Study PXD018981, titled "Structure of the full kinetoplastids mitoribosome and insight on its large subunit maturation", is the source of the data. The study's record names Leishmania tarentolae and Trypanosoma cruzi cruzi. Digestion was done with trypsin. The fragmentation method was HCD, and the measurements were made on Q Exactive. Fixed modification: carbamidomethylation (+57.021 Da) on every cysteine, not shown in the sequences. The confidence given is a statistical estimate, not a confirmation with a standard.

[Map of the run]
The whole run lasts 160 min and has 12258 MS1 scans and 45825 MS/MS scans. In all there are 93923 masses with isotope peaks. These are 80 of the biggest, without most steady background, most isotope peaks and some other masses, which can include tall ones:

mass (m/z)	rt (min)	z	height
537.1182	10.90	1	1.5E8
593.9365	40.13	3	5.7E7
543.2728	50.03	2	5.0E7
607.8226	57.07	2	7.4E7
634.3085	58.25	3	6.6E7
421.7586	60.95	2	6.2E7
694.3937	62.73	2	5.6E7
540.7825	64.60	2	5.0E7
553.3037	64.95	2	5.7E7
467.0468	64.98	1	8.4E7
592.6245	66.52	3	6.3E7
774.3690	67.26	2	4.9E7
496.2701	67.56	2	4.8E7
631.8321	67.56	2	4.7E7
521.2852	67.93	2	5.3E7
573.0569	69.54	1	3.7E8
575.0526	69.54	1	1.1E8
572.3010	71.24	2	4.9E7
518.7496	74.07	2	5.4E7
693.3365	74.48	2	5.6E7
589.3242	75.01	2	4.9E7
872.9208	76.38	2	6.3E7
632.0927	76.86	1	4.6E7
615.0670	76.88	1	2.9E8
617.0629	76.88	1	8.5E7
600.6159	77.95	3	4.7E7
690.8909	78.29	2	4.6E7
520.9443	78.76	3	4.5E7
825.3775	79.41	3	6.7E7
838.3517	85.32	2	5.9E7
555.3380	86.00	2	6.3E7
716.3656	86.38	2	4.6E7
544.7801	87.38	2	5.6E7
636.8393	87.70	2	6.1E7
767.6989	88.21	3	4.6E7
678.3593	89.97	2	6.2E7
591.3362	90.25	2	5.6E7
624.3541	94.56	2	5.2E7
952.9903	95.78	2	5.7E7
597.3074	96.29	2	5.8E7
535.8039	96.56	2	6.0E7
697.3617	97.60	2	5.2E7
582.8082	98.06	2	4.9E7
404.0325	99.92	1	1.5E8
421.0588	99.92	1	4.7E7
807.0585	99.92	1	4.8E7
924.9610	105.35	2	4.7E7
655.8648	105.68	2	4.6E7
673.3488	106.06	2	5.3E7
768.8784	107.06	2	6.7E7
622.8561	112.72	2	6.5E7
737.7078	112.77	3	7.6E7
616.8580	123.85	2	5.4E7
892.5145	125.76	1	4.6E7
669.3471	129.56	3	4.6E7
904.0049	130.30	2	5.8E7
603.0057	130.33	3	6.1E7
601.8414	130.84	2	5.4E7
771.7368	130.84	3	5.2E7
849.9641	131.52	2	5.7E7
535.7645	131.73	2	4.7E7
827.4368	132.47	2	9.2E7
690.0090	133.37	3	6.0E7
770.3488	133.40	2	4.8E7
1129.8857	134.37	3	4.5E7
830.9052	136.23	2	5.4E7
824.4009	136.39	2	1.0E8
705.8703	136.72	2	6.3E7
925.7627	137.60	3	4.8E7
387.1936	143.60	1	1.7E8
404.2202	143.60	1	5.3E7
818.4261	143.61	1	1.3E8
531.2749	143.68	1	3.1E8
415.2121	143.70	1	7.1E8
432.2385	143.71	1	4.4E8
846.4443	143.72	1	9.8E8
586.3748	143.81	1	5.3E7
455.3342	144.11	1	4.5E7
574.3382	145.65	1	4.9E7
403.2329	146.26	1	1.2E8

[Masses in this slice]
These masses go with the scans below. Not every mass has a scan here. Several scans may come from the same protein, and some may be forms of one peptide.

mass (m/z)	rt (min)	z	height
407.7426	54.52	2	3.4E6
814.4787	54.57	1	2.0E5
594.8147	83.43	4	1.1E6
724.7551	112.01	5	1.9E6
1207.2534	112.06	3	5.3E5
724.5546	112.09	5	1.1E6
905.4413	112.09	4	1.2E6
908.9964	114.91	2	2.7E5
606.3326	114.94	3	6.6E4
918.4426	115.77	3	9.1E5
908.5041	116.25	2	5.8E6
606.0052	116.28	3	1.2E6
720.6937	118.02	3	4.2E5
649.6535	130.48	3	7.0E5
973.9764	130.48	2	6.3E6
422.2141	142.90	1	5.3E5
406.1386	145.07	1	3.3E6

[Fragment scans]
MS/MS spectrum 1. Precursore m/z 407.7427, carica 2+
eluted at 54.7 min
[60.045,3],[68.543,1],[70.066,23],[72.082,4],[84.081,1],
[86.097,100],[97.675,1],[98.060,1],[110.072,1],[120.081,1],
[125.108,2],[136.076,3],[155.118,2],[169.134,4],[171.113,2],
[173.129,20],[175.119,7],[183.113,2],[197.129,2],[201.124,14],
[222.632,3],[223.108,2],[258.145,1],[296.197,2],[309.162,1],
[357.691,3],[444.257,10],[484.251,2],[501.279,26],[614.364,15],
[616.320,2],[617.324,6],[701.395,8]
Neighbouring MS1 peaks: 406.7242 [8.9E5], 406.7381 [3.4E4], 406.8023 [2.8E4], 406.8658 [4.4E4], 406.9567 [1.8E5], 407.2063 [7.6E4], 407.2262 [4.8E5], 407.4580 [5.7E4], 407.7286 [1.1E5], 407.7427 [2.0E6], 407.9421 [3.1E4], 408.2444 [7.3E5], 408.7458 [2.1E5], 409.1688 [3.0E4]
Assignments: 60.045 [imm(S)], 70.066 [imm(P)], 86.097 [imm(L/I)], 171.113 [internal LG], 173.129 [a2], 175.119 [y1], 183.113 [b2-H2O], 201.124 [b2], 222.632 [y4++], 258.145 [internal SLG], 296.197 [b3-H2O], 444.257 [y4], 484.251 [y5-NH3], 501.279 [y5], 614.364 [y6], 701.395 [y7]
Interpretation: LSLGPTAR
Confidence: 99%
From: G domain-containing protein (LtaPh_3009700, A0A640KLT9)

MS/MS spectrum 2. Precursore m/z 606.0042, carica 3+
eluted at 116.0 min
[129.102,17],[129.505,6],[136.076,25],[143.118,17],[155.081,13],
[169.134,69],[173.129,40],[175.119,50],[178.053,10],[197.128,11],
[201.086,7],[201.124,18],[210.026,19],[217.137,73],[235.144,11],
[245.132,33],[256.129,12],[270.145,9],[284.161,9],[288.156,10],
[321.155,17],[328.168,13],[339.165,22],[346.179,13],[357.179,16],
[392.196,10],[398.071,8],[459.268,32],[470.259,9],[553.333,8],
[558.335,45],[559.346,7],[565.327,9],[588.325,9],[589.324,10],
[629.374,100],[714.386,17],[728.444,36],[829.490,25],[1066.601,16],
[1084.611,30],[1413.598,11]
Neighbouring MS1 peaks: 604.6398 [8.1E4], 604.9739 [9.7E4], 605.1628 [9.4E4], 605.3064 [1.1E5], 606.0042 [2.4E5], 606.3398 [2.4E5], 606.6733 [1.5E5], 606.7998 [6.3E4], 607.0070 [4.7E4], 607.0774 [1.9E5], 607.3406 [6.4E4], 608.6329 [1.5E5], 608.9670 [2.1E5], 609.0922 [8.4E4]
Assignments: 155.081 [internal PG], 173.129 [internal TV-CO], 175.119 [y1], 201.124 [internal TV], 217.137 [a2], 245.132 [b2], 256.129 [internal PGT], 270.145 [internal TVS-H2O], 288.156 [internal TVS], 328.168 [b3-H2O], 346.179 [b3], 357.179 [internal PGTT], 459.268 [y4], 558.335 [y5], 629.374 [y6], 714.386 [b7-H2O], 728.444 [y7], 829.490 [y8], 1066.601 [y11-H2O], 1084.611 [y11]
Interpretation: LMTVSSLPGTTVAVNAVR
Confidence: 99%
From: G domain-containing protein (LtaPh_3009700, A0A640KLT9)

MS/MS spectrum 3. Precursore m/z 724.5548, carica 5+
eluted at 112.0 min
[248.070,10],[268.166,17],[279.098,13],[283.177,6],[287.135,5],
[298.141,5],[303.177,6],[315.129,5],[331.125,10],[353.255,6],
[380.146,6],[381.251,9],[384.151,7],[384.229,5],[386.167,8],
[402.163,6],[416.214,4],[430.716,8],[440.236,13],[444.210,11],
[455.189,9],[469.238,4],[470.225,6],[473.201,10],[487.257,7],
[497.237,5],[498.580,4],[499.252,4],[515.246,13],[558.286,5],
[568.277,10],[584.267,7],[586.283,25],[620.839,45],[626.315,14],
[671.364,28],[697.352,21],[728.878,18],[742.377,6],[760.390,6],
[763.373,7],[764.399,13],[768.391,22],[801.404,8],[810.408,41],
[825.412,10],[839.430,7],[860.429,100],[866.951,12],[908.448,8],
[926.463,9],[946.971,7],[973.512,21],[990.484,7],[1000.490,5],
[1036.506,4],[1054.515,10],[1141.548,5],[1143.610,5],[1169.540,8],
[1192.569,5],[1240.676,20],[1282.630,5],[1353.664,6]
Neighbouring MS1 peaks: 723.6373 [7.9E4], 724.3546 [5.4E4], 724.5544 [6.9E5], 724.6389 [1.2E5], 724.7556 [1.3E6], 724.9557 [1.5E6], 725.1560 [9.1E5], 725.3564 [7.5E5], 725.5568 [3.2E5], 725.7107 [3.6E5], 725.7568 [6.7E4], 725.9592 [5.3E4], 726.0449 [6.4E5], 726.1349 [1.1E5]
Assignments: 248.070 [internal SC], 268.166 [internal PGL], 279.098 [internal YD], 283.177 [internal PGK], 287.135 [internal GTQ], 298.141 [b3-H2O], 303.177 [y2], 315.129 [internal DGAA], 331.125 [internal SDGA], 380.146 [internal YDT], 381.251 [internal PGLL], 416.214 [a5], 430.716 [y6++], 440.236 [y3], 444.210 [b5], 469.238 [internal PGKAD], 487.257 [y7++], 497.237 [b6-H2O], 515.246 [b6], 558.286 [a7], 568.277 [b7-H2O], 584.267 [internal PGKADD], 586.283 [b7], 620.839 [y10++], 626.315 [y4], 671.364 [y11++], 728.878 [y12++], 763.373 [y5], 801.404 [y13-H2O++], 810.408 [y13++], 860.429 [y6], 866.951 [y14++], 946.971 [y15++], 973.512 [y7], 990.484 [y16++], 1036.506 [b12-H2O], 1054.515 [b12], 1141.548 [a13], 1143.610 [y9], 1169.540 [b13], 1240.676 [y10], 1282.630 [b14], 1353.664 [b15]
Interpretation: LSDGAAAPGKADDIAGTQSCIYDTPGLLPHWHQR
Confidence: 99%
From: G domain-containing protein (LtaPh_3009700, A0A640KLT9)

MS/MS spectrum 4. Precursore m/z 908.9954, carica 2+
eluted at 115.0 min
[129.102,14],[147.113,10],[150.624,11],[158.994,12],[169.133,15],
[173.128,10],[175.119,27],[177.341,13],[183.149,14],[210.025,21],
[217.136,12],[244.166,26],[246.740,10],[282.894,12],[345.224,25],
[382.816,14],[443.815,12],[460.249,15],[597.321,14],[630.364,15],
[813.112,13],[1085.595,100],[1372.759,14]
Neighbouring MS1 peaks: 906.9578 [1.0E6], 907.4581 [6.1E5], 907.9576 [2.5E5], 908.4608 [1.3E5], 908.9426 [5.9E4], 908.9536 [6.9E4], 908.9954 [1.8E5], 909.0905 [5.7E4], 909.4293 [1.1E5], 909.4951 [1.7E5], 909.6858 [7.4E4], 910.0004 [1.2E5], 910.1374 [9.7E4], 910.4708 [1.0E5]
Relative to scan 2, this peptide measures about 0.99 Da heavier. Recurring here: scan 2's y1. Moved by the same mass: that scan's y4 to 460.249, y6 to 630.364, y11 to 1085.595.
Assignments: 175.119 [y1], 217.136 [a2], 345.224 [y3], 460.249 [y4], 630.364 [y6], 1085.595 [y11], 1372.759 [y14]
Interpretation: LMTVSSLPGTTVAVN(deam)AVR
Confidence: 90%
From: G domain-containing protein (LtaPh_3009700, A0A640KLT9)

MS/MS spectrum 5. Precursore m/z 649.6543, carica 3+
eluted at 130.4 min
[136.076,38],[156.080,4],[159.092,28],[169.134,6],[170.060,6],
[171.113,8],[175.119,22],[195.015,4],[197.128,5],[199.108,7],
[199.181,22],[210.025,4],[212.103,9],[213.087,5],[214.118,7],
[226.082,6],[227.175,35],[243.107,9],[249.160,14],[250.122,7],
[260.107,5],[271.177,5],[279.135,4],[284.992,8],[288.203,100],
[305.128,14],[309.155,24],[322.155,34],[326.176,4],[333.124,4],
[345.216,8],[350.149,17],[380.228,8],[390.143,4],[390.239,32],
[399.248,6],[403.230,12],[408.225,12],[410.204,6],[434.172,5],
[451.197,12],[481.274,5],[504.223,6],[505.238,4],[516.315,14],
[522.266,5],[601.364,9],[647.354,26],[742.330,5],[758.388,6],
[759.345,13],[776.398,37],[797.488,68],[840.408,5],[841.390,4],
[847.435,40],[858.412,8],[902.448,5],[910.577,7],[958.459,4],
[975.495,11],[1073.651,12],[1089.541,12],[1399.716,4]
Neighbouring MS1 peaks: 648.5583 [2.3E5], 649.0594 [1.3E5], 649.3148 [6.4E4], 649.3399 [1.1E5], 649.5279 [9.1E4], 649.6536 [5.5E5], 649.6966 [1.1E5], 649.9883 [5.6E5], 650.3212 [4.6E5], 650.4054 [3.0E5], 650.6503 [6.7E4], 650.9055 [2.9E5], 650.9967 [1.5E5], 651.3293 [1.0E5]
Assignments: 136.076 [imm(Y)], 159.092 [imm(W)], 171.113 [internal TP-CO], 175.119 [y1], 199.108 [internal TP], 212.103 [internal PN], 214.118 [internal NV], 243.107 [internal NQ], 271.177 [y2-NH3], 288.203 [y2], 309.155 [internal PPN], 322.155 [a2], 350.149 [b2], 403.230 [y3], 408.225 [internal PPNV], 410.204 [internal TPPN], 451.197 [b3], 516.315 [y4], 522.266 [internal PPNVN], 647.354 [y5], 758.388 [y6-H2O], 759.345 [b6], 776.398 [y6], 840.408 [b7-H2O], 841.390 [b7-NH3], 847.435 [y7], 858.412 [b7], 958.459 [y8-NH3], 975.495 [y8], 1089.541 [y9]
Interpretation: WYTPPNVNQAEMLDIR
Confidence: 99%
From: G domain-containing protein (LtaPh_3009700, A0A640KLT9)
Probable co-eluting peptide: LLYIPVGAGVLGK (2+), giving 227.175 [b2], 390.239 [b3], 601.364 [y7], 797.488 [y9], 910.577 [y10]

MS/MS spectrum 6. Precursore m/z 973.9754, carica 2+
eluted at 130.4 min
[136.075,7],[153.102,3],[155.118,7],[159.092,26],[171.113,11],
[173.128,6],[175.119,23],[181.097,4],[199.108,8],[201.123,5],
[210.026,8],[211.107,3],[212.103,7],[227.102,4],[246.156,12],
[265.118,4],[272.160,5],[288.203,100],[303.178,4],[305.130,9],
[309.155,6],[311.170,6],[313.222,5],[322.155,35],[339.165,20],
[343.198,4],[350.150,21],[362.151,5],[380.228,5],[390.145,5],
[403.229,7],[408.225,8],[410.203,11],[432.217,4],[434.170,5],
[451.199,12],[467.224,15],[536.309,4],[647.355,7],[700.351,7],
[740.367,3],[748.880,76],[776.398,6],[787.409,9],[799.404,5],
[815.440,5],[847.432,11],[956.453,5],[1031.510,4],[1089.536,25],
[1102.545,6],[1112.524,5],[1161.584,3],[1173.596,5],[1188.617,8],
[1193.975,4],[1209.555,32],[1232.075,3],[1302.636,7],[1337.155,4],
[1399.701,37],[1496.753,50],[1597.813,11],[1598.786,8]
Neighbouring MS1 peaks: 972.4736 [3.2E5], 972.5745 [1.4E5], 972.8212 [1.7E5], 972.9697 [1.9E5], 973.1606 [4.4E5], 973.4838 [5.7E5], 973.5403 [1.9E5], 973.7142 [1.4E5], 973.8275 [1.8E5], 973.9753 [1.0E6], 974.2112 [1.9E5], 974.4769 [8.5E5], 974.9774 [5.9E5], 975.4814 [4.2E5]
The same neutral mass as scan 5, at another charge and at about the same time. The peaks in common include that scan's b3, y1, y2, y3, y5, y6, y7 and y9.
Assignments: 136.075 [imm(Y)], 159.092 [imm(W)], 171.113 [internal TP-CO], 175.119 [y1], 181.097 [internal TP-H2O], 199.108 [internal TP], 212.103 [internal PN], 265.118 [internal YT], 288.203 [y2], 309.155 [internal PPN], 311.170 [internal PNV], 322.155 [a2], 350.150 [b2], 403.229 [y3], 408.225 [internal PPNV], 410.203 [internal TPPN], 451.199 [b3], 647.355 [y5], 700.351 [y12++], 740.367 [y13-NH3++], 748.880 [y13++], 776.398 [y6], 799.404 [y14++], 847.432 [y7], 1089.536 [y9], 1302.636 [y11], 1399.701 [y12], 1496.753 [y13], 1597.813 [y14]
Interpretation: WYTPPNVNQAEMLDIR
Confidence: 99%
From: G domain-containing protein (LtaPh_3009700, A0A640KLT9)

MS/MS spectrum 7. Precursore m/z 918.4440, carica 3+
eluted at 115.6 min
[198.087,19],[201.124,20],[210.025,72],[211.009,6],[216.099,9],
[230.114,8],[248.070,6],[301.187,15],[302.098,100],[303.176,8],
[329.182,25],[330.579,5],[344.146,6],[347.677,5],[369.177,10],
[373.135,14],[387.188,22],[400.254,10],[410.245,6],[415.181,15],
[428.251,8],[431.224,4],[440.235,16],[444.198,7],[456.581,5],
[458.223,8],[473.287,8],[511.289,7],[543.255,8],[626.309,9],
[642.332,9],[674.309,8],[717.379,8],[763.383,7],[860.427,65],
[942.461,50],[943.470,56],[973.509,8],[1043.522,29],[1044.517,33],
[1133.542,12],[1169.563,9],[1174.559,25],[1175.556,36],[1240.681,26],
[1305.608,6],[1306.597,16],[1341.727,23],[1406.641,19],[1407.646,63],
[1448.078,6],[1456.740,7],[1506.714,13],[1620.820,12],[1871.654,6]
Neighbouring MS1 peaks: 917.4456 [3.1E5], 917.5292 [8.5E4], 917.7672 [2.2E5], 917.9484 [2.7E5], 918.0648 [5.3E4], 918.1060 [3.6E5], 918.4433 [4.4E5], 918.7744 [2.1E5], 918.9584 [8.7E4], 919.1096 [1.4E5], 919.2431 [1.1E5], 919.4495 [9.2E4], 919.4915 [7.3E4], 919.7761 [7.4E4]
Assignments: 230.114 [internal AGT], 302.098 [b3], 303.176 [y2], 344.146 [internal DDI], 387.188 [a4], 415.181 [b4], 440.235 [y3], 626.309 [y4], 763.383 [y5], 860.427 [y6], 973.509 [y7], 1133.542 [y19++], 1240.681 [y10], 1341.727 [y11], 1456.740 [y12]
Interpretation: ADDIAGTQSCIYDTPGLLPHWHQR at M+2
Confidence: 90%
From: G domain-containing protein (LtaPh_3009700, A0A640KLT9)

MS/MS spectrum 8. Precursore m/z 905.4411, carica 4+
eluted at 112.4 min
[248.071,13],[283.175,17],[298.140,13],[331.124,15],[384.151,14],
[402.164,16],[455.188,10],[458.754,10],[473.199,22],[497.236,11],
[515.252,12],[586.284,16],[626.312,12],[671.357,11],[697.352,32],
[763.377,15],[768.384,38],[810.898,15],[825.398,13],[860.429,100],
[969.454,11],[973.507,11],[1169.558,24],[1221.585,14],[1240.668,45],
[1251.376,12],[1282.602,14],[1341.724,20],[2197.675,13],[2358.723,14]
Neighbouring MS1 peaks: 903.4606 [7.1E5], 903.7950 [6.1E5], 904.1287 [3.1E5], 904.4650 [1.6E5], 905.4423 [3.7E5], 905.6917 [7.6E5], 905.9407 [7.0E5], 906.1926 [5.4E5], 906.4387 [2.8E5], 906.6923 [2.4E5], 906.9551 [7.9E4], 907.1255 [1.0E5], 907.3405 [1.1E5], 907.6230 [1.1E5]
Same neutral mass as scan 3, in a different charge state and at about the same time. Recurring here: that scan's b13, b14, y4, y5, y6, y7, y10 and y11++.
Assignments: 248.071 [internal SC], 283.175 [internal PGK], 298.140 [b3-H2O], 331.124 [internal SDGA], 497.236 [b6-H2O], 515.252 [b6], 586.284 [b7], 626.312 [y4], 671.357 [y11++], 763.377 [y5], 860.429 [y6], 973.507 [y7], 1169.558 [b13], 1240.668 [y10], 1282.602 [b14], 1341.724 [y11]
Interpretation: LSDGAAAPGKADDIAGTQSCIYDTPGLLPHWHQR
Confidence: 90%
From: G domain-containing protein (LtaPh_3009700, A0A640KLT9)

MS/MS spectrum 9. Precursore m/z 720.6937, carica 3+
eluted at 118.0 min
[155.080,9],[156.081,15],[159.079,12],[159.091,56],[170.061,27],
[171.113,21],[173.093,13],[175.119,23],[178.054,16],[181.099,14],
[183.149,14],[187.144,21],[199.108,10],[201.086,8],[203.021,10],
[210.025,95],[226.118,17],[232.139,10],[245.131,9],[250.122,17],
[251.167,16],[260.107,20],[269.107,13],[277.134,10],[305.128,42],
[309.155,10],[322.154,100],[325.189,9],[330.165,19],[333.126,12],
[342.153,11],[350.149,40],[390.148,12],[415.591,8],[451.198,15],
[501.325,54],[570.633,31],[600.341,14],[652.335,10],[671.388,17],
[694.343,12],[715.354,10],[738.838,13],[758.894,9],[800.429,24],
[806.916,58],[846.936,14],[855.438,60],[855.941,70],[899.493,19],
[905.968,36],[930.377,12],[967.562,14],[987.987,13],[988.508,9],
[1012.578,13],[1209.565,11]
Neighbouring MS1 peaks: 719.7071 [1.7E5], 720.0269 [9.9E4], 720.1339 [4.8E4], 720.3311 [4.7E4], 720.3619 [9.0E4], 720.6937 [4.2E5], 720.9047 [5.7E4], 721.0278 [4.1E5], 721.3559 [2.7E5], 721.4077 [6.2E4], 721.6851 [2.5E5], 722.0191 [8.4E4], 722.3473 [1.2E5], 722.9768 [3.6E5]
Relative to scan 5, this peptide measures about 213.12 Da heavier. The peaks in common include that scan's b2, b3 and y1. Shifted by that mass: that scan's y2 to 501.325 (y4 here).
Assignments: 159.091 [imm(W)], 175.119 [y1], 232.139 [y2], 251.167 [y4++], 309.155 [internal PPN], 322.154 [a2], 350.149 [b2], 451.198 [b3], 501.325 [y4], 570.633 [y15+++], 806.916 [y14++], 846.936 [y15-NH3++], 855.438 [y15++], 855.941 [y15++ isotope], 905.968 [y16++]
Interpretation: WYTPPNVNQAEMLDIRGR
Confidence: 90%
From: G domain-containing protein (LtaPh_3009700, A0A640KLT9)

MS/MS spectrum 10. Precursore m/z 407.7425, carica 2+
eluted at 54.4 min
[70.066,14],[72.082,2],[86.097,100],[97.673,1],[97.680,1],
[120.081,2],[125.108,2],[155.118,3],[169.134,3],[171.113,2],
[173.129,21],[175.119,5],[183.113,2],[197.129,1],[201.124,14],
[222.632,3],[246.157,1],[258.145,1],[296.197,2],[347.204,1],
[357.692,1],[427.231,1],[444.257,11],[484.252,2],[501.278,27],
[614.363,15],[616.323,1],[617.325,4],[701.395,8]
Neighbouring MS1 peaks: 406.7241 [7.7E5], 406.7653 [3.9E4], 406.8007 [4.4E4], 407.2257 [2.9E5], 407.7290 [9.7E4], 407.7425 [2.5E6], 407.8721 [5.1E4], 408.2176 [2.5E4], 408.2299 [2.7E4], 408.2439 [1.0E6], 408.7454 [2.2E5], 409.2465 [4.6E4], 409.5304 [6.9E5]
The same precursor as scan 1 and at about the same time. The peaks in common include that scan's b2, y1, y4, y4++, y5, y6 and y7.
Assignments: 70.066 [imm(P)], 86.097 [imm(L/I)], 171.113 [internal LG], 173.129 [a2], 175.119 [y1], 183.113 [b2-H2O], 201.124 [b2], 222.632 [y4++], 246.157 [y2], 258.145 [internal SLG], 296.197 [b3-H2O], 347.204 [y3], 427.231 [y4-NH3], 444.257 [y4], 484.252 [y5-NH3], 501.278 [y5], 614.363 [y6], 701.395 [y7]
Interpretation: LSLGPTAR
Confidence: 99%
From: G domain-containing protein (LtaPh_3009700, A0A640KLT9)

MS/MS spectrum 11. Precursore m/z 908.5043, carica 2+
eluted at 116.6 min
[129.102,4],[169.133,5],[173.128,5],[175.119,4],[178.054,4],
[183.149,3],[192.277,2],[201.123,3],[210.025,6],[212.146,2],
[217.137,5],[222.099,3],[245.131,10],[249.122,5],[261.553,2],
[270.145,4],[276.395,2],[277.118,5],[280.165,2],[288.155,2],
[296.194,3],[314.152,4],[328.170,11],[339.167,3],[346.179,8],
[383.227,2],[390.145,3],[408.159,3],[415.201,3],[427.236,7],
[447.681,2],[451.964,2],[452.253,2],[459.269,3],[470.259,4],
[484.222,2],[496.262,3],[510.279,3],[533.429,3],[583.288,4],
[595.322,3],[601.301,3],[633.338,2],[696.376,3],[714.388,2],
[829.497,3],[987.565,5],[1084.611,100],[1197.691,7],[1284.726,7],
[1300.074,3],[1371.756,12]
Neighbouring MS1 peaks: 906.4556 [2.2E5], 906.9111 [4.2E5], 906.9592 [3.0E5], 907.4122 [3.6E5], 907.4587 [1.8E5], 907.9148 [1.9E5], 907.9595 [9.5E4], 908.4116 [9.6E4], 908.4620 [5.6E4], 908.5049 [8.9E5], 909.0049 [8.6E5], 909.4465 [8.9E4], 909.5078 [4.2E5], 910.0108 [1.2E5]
Same neutral mass as scan 2, at another charge. Recurring here: scan 2's b2, b3, y1, y4, y8 and y11.
Assignments: 173.128 [internal TV-CO], 175.119 [y1], 201.123 [internal TV], 217.137 [a2], 245.131 [b2], 270.145 [internal TVS-H2O], 288.155 [internal TVS], 328.170 [b3-H2O], 346.179 [b3], 427.236 [b4-H2O], 459.269 [y4], 601.301 [b6-H2O], 714.388 [b7-H2O], 829.497 [y8], 987.565 [y10], 1084.611 [y11], 1197.691 [y12], 1284.726 [y13], 1371.756 [y14]
Interpretation: LMTVSSLPGTTVAVNAVR
Confidence: 99%
From: G domain-containing protein (LtaPh_3009700, A0A640KLT9)

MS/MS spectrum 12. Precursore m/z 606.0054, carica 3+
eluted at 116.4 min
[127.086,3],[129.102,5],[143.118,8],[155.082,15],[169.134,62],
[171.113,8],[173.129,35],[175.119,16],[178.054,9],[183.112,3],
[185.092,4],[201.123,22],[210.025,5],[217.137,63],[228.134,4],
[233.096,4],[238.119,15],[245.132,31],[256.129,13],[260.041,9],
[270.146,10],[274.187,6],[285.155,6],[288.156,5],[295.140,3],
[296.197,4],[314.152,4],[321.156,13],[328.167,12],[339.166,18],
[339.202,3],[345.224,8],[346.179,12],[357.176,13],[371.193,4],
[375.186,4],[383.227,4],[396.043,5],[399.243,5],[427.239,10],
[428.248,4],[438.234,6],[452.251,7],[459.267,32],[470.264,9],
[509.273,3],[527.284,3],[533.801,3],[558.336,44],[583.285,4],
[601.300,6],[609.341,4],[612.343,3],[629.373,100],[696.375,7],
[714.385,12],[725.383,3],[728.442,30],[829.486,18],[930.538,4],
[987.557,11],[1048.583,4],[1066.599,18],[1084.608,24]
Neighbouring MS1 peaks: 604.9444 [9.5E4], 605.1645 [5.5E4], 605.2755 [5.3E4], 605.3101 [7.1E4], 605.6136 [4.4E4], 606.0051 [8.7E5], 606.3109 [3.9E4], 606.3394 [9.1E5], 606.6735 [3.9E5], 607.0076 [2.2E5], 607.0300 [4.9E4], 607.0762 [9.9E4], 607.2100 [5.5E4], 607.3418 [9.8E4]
The same neutral mass as scan 11, at another charge and at about the same time. Shared peaks include scan 11's b2, b3, y1, y4, y8, y10 and y11.
Assignments: 127.086 [internal PG-CO], 143.118 [internal VA-CO], 155.082 [internal PG], 171.113 [internal VA], 173.129 [internal TV-CO], 175.119 [y1], 183.112 [internal TV-H2O], 201.123 [internal TV], 217.137 [a2], 233.096 [internal MT], 238.119 [internal PGT-H2O], 245.132 [b2], 256.129 [internal PGT], 270.146 [internal TVS-H2O], 274.187 [y2], 285.155 [internal AVN], 288.156 [internal TVS], 328.167 [b3-H2O], 345.224 [y3], 346.179 [b3], 357.176 [internal PGTT], 375.186 [internal TVSS], 427.239 [b4-H2O], 459.267 [y4], 527.284 [internal PGTTVA], 533.801 [y11-H2O++], 558.336 [y5], 601.300 [b6-H2O], 612.343 [y6-NH3], 629.373 [y6], 714.385 [b7-H2O], 728.442 [y7], 829.486 [y8], 930.538 [y9], 987.557 [y10], 1066.599 [y11-H2O], 1084.608 [y11]
Interpretation: LMTVSSLPGTTVAVNAVR
Confidence: 99%
From: G domain-containing protein (LtaPh_3009700, A0A640KLT9)

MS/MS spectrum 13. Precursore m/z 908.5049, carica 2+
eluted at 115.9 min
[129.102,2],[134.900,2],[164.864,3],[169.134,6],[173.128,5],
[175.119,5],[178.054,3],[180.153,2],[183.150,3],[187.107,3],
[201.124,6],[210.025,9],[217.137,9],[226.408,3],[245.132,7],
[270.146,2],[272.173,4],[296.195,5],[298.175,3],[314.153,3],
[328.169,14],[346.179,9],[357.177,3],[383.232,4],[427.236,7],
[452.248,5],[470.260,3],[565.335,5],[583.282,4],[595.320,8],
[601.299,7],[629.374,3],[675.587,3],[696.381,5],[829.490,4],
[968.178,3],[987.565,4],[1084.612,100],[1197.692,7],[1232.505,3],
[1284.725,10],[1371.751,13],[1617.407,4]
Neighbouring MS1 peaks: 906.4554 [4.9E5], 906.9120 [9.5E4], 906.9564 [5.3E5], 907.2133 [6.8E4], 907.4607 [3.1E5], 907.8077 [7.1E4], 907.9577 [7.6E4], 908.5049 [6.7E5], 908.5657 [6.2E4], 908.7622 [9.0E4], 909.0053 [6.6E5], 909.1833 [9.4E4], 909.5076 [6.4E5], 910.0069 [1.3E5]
Same neutral mass as scan 12, in a different charge state and at about the same time. The peaks in common include that scan's b2, b3, y1, y6, y8, y10 and y11.
Assignments: 173.128 [internal TV-CO], 175.119 [y1], 187.107 [internal VS], 201.124 [internal TV], 217.137 [a2], 245.132 [b2], 298.175 [internal SLP], 328.169 [b3-H2O], 346.179 [b3], 357.177 [internal PGTT], 427.236 [b4-H2O], 601.299 [b6-H2O], 629.374 [y6], 829.490 [y8], 987.565 [y10], 1084.612 [y11], 1197.692 [y12], 1284.725 [y13], 1371.751 [y14]
Interpretation: LMTVSSLPGTTVAVNAVR
Confidence: 99%
From: G domain-containing protein (LtaPh_3009700, A0A640KLT9)

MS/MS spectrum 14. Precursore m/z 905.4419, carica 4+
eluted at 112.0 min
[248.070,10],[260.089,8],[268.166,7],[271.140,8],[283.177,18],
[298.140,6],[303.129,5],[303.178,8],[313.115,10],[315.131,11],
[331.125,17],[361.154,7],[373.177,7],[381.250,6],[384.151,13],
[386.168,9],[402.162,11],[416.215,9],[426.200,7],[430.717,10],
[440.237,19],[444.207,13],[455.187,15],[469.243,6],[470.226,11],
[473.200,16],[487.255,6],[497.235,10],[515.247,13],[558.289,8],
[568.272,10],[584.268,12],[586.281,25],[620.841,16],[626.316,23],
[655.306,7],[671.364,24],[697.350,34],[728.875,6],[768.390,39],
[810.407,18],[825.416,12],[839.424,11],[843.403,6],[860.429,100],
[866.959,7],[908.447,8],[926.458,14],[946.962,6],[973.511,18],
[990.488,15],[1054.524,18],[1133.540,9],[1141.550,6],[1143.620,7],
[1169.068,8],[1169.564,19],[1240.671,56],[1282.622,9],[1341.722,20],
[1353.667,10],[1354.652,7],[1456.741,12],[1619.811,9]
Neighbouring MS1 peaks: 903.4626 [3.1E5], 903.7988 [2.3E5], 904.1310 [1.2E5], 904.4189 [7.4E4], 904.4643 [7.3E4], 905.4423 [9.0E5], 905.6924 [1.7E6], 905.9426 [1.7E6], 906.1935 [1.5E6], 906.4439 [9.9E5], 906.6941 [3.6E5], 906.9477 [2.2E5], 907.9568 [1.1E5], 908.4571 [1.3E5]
The same neutral mass as scan 3, in a different charge state and at about the same time. Shared peaks include that scan's y10, y10++, y11++, y12++, y13++, y14++, y15++ and y16++.
Assignments: 248.070 [internal SC], 260.089 [internal SDG], 268.166 [internal PGL], 271.140 [internal GAAA], 283.177 [internal PGK], 298.140 [b3-H2O], 303.178 [y2], 315.131 [internal DGAA], 331.125 [internal SDGA], 361.154 [internal SCI], 373.177 [b4], 381.250 [internal PGLL], 416.215 [a5], 426.200 [b5-H2O], 430.717 [y6++], 440.237 [y3], 444.207 [b5], 469.243 [internal PGKAD], 487.255 [y7++], 497.235 [b6-H2O], 515.247 [b6], 558.289 [a7], 568.272 [b7-H2O], 584.268 [internal PGKADD], 586.281 [b7], 620.841 [y10++], 626.316 [y4], 671.364 [y11++], 728.875 [y12++], 810.407 [y13++], 843.403 [y6-NH3], 860.429 [y6], 866.959 [y14++], 946.962 [y15++], 973.511 [y7], 990.488 [y16++], 1054.524 [b12], 1133.540 [y19++], 1143.620 [y9], 1169.068 [y20++], 1169.564 [y20++ isotope], 1240.671 [y10], 1282.622 [b14], 1341.722 [y11], 1353.667 [b15], 1456.741 [y12], 1619.811 [y13]
Interpretation: LSDGAAAPGKADDIAGTQSCIYDTPGLLPHWHQR
Confidence: 99%
From: G domain-containing protein (LtaPh_3009700, A0A640KLT9)

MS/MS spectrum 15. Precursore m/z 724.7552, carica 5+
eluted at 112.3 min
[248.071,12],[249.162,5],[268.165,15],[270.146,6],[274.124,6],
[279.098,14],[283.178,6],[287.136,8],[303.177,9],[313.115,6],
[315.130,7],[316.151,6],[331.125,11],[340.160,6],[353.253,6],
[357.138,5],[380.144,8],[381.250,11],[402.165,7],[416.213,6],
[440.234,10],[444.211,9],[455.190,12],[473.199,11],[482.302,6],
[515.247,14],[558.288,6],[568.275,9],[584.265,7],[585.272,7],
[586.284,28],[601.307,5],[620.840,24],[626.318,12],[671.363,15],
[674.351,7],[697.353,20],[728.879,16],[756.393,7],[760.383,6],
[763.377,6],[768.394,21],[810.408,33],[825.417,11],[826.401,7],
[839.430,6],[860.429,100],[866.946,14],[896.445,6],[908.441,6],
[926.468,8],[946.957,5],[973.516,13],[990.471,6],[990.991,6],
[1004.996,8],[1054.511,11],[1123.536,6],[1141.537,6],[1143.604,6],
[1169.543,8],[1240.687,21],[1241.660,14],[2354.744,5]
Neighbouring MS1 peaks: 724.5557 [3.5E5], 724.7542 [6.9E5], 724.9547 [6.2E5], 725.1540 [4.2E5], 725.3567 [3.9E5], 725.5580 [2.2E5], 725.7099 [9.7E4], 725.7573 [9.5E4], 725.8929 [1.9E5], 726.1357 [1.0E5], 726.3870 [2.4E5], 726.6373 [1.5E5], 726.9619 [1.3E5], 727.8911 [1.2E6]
Assignments: 248.071 [internal SC], 268.165 [internal PGL], 274.124 [internal CI], 279.098 [internal YD], 283.178 [internal PGK], 287.136 [internal GTQ], 303.177 [y2], 315.130 [internal DGAA], 316.151 [b3], 331.125 [internal SDGA], 380.144 [internal YDT], 381.250 [internal PGLL], 416.213 [a5], 440.234 [y3], 444.211 [b5], 515.247 [b6], 558.288 [a7], 568.275 [b7-H2O], 584.265 [internal PGKADD], 585.272 [b13++], 586.284 [b7], 620.840 [y10++], 626.318 [y4], 671.363 [y11++], 728.879 [y12++], 763.377 [y5], 810.408 [y13++], 860.429 [y6], 866.946 [y14++], 946.957 [y15++], 973.516 [y7], 990.471 [y16++], 1054.511 [b12], 1143.604 [y9], 1169.543 [b13], 1240.687 [y10]
Interpretation: LSDGAAAPGKADDIAGTQSCIYDTPGLLPHWHQR at M+1
Confidence: 99%
From: G domain-containing protein (LtaPh_3009700, A0A640KLT9)

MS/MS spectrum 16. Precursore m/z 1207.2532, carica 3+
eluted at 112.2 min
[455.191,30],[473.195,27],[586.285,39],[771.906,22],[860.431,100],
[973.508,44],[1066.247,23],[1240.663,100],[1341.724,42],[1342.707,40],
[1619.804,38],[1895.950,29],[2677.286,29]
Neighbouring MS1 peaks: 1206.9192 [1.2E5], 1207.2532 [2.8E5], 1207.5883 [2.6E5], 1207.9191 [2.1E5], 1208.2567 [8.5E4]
Assignments: 586.285 [b7], 860.431 [y6], 973.508 [y7], 1240.663 [y10], 1341.724 [y11], 1619.804 [y13]
Interpretation: LSDGAAAPGKADDIAGTQSCIYDTPGLLPHWHQR at M+1
Confidence: 60%
Runners-up: something else 40%
From: G domain-containing protein (LtaPh_3009700, A0A640KLT9), if the peptide is right

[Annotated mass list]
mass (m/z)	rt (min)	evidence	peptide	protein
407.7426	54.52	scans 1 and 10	LSLGPTAR	G domain-containing protein (A0A640KLT9)
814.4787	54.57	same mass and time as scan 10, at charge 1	LSLGPTAR	G domain-containing protein (A0A640KLT9)
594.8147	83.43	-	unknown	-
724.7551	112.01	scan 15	LSDGAAAPGKADDIAGTQSCIYDTPGLLPHWHQR at M+1	G domain-containing protein (A0A640KLT9)
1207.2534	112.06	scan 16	LSDGAAAPGKADDIAGTQSCIYDTPGLLPHWHQR at M+1 (uncertain)	G domain-containing protein (A0A640KLT9), if the peptide is right
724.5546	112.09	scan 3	LSDGAAAPGKADDIAGTQSCIYDTPGLLPHWHQR	G domain-containing protein (A0A640KLT9)
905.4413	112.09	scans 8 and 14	LSDGAAAPGKADDIAGTQSCIYDTPGLLPHWHQR	G domain-containing protein (A0A640KLT9)
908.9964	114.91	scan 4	LMTVSSLPGTTVAVN(deam)AVR	G domain-containing protein (A0A640KLT9)
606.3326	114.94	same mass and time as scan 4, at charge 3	LMTVSSLPGTTVAVN(deam)AVR	G domain-containing protein (A0A640KLT9)
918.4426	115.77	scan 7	ADDIAGTQSCIYDTPGLLPHWHQR at M+2	G domain-containing protein (A0A640KLT9)
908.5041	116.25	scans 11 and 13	LMTVSSLPGTTVAVNAVR	G domain-containing protein (A0A640KLT9)
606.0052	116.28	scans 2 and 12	LMTVSSLPGTTVAVNAVR	G domain-containing protein (A0A640KLT9)
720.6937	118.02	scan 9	WYTPPNVNQAEMLDIRGR	G domain-containing protein (A0A640KLT9)
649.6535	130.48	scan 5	WYTPPNVNQAEMLDIR	G domain-containing protein (A0A640KLT9)
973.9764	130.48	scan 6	WYTPPNVNQAEMLDIR	G domain-containing protein (A0A640KLT9)
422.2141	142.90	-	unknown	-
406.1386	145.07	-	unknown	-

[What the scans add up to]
- Scans 1, 2, 3, 4, 5, 6, 7, 8, 9, 10, 11, 12, 13, 14 and 15: 6 peptides of G domain-containing protein (LtaPh_3009700, A0A640KLT9). These scans cover residues 649-666, 674-699 and 708-741 of its 997 residues. Scan 16 may belong here too.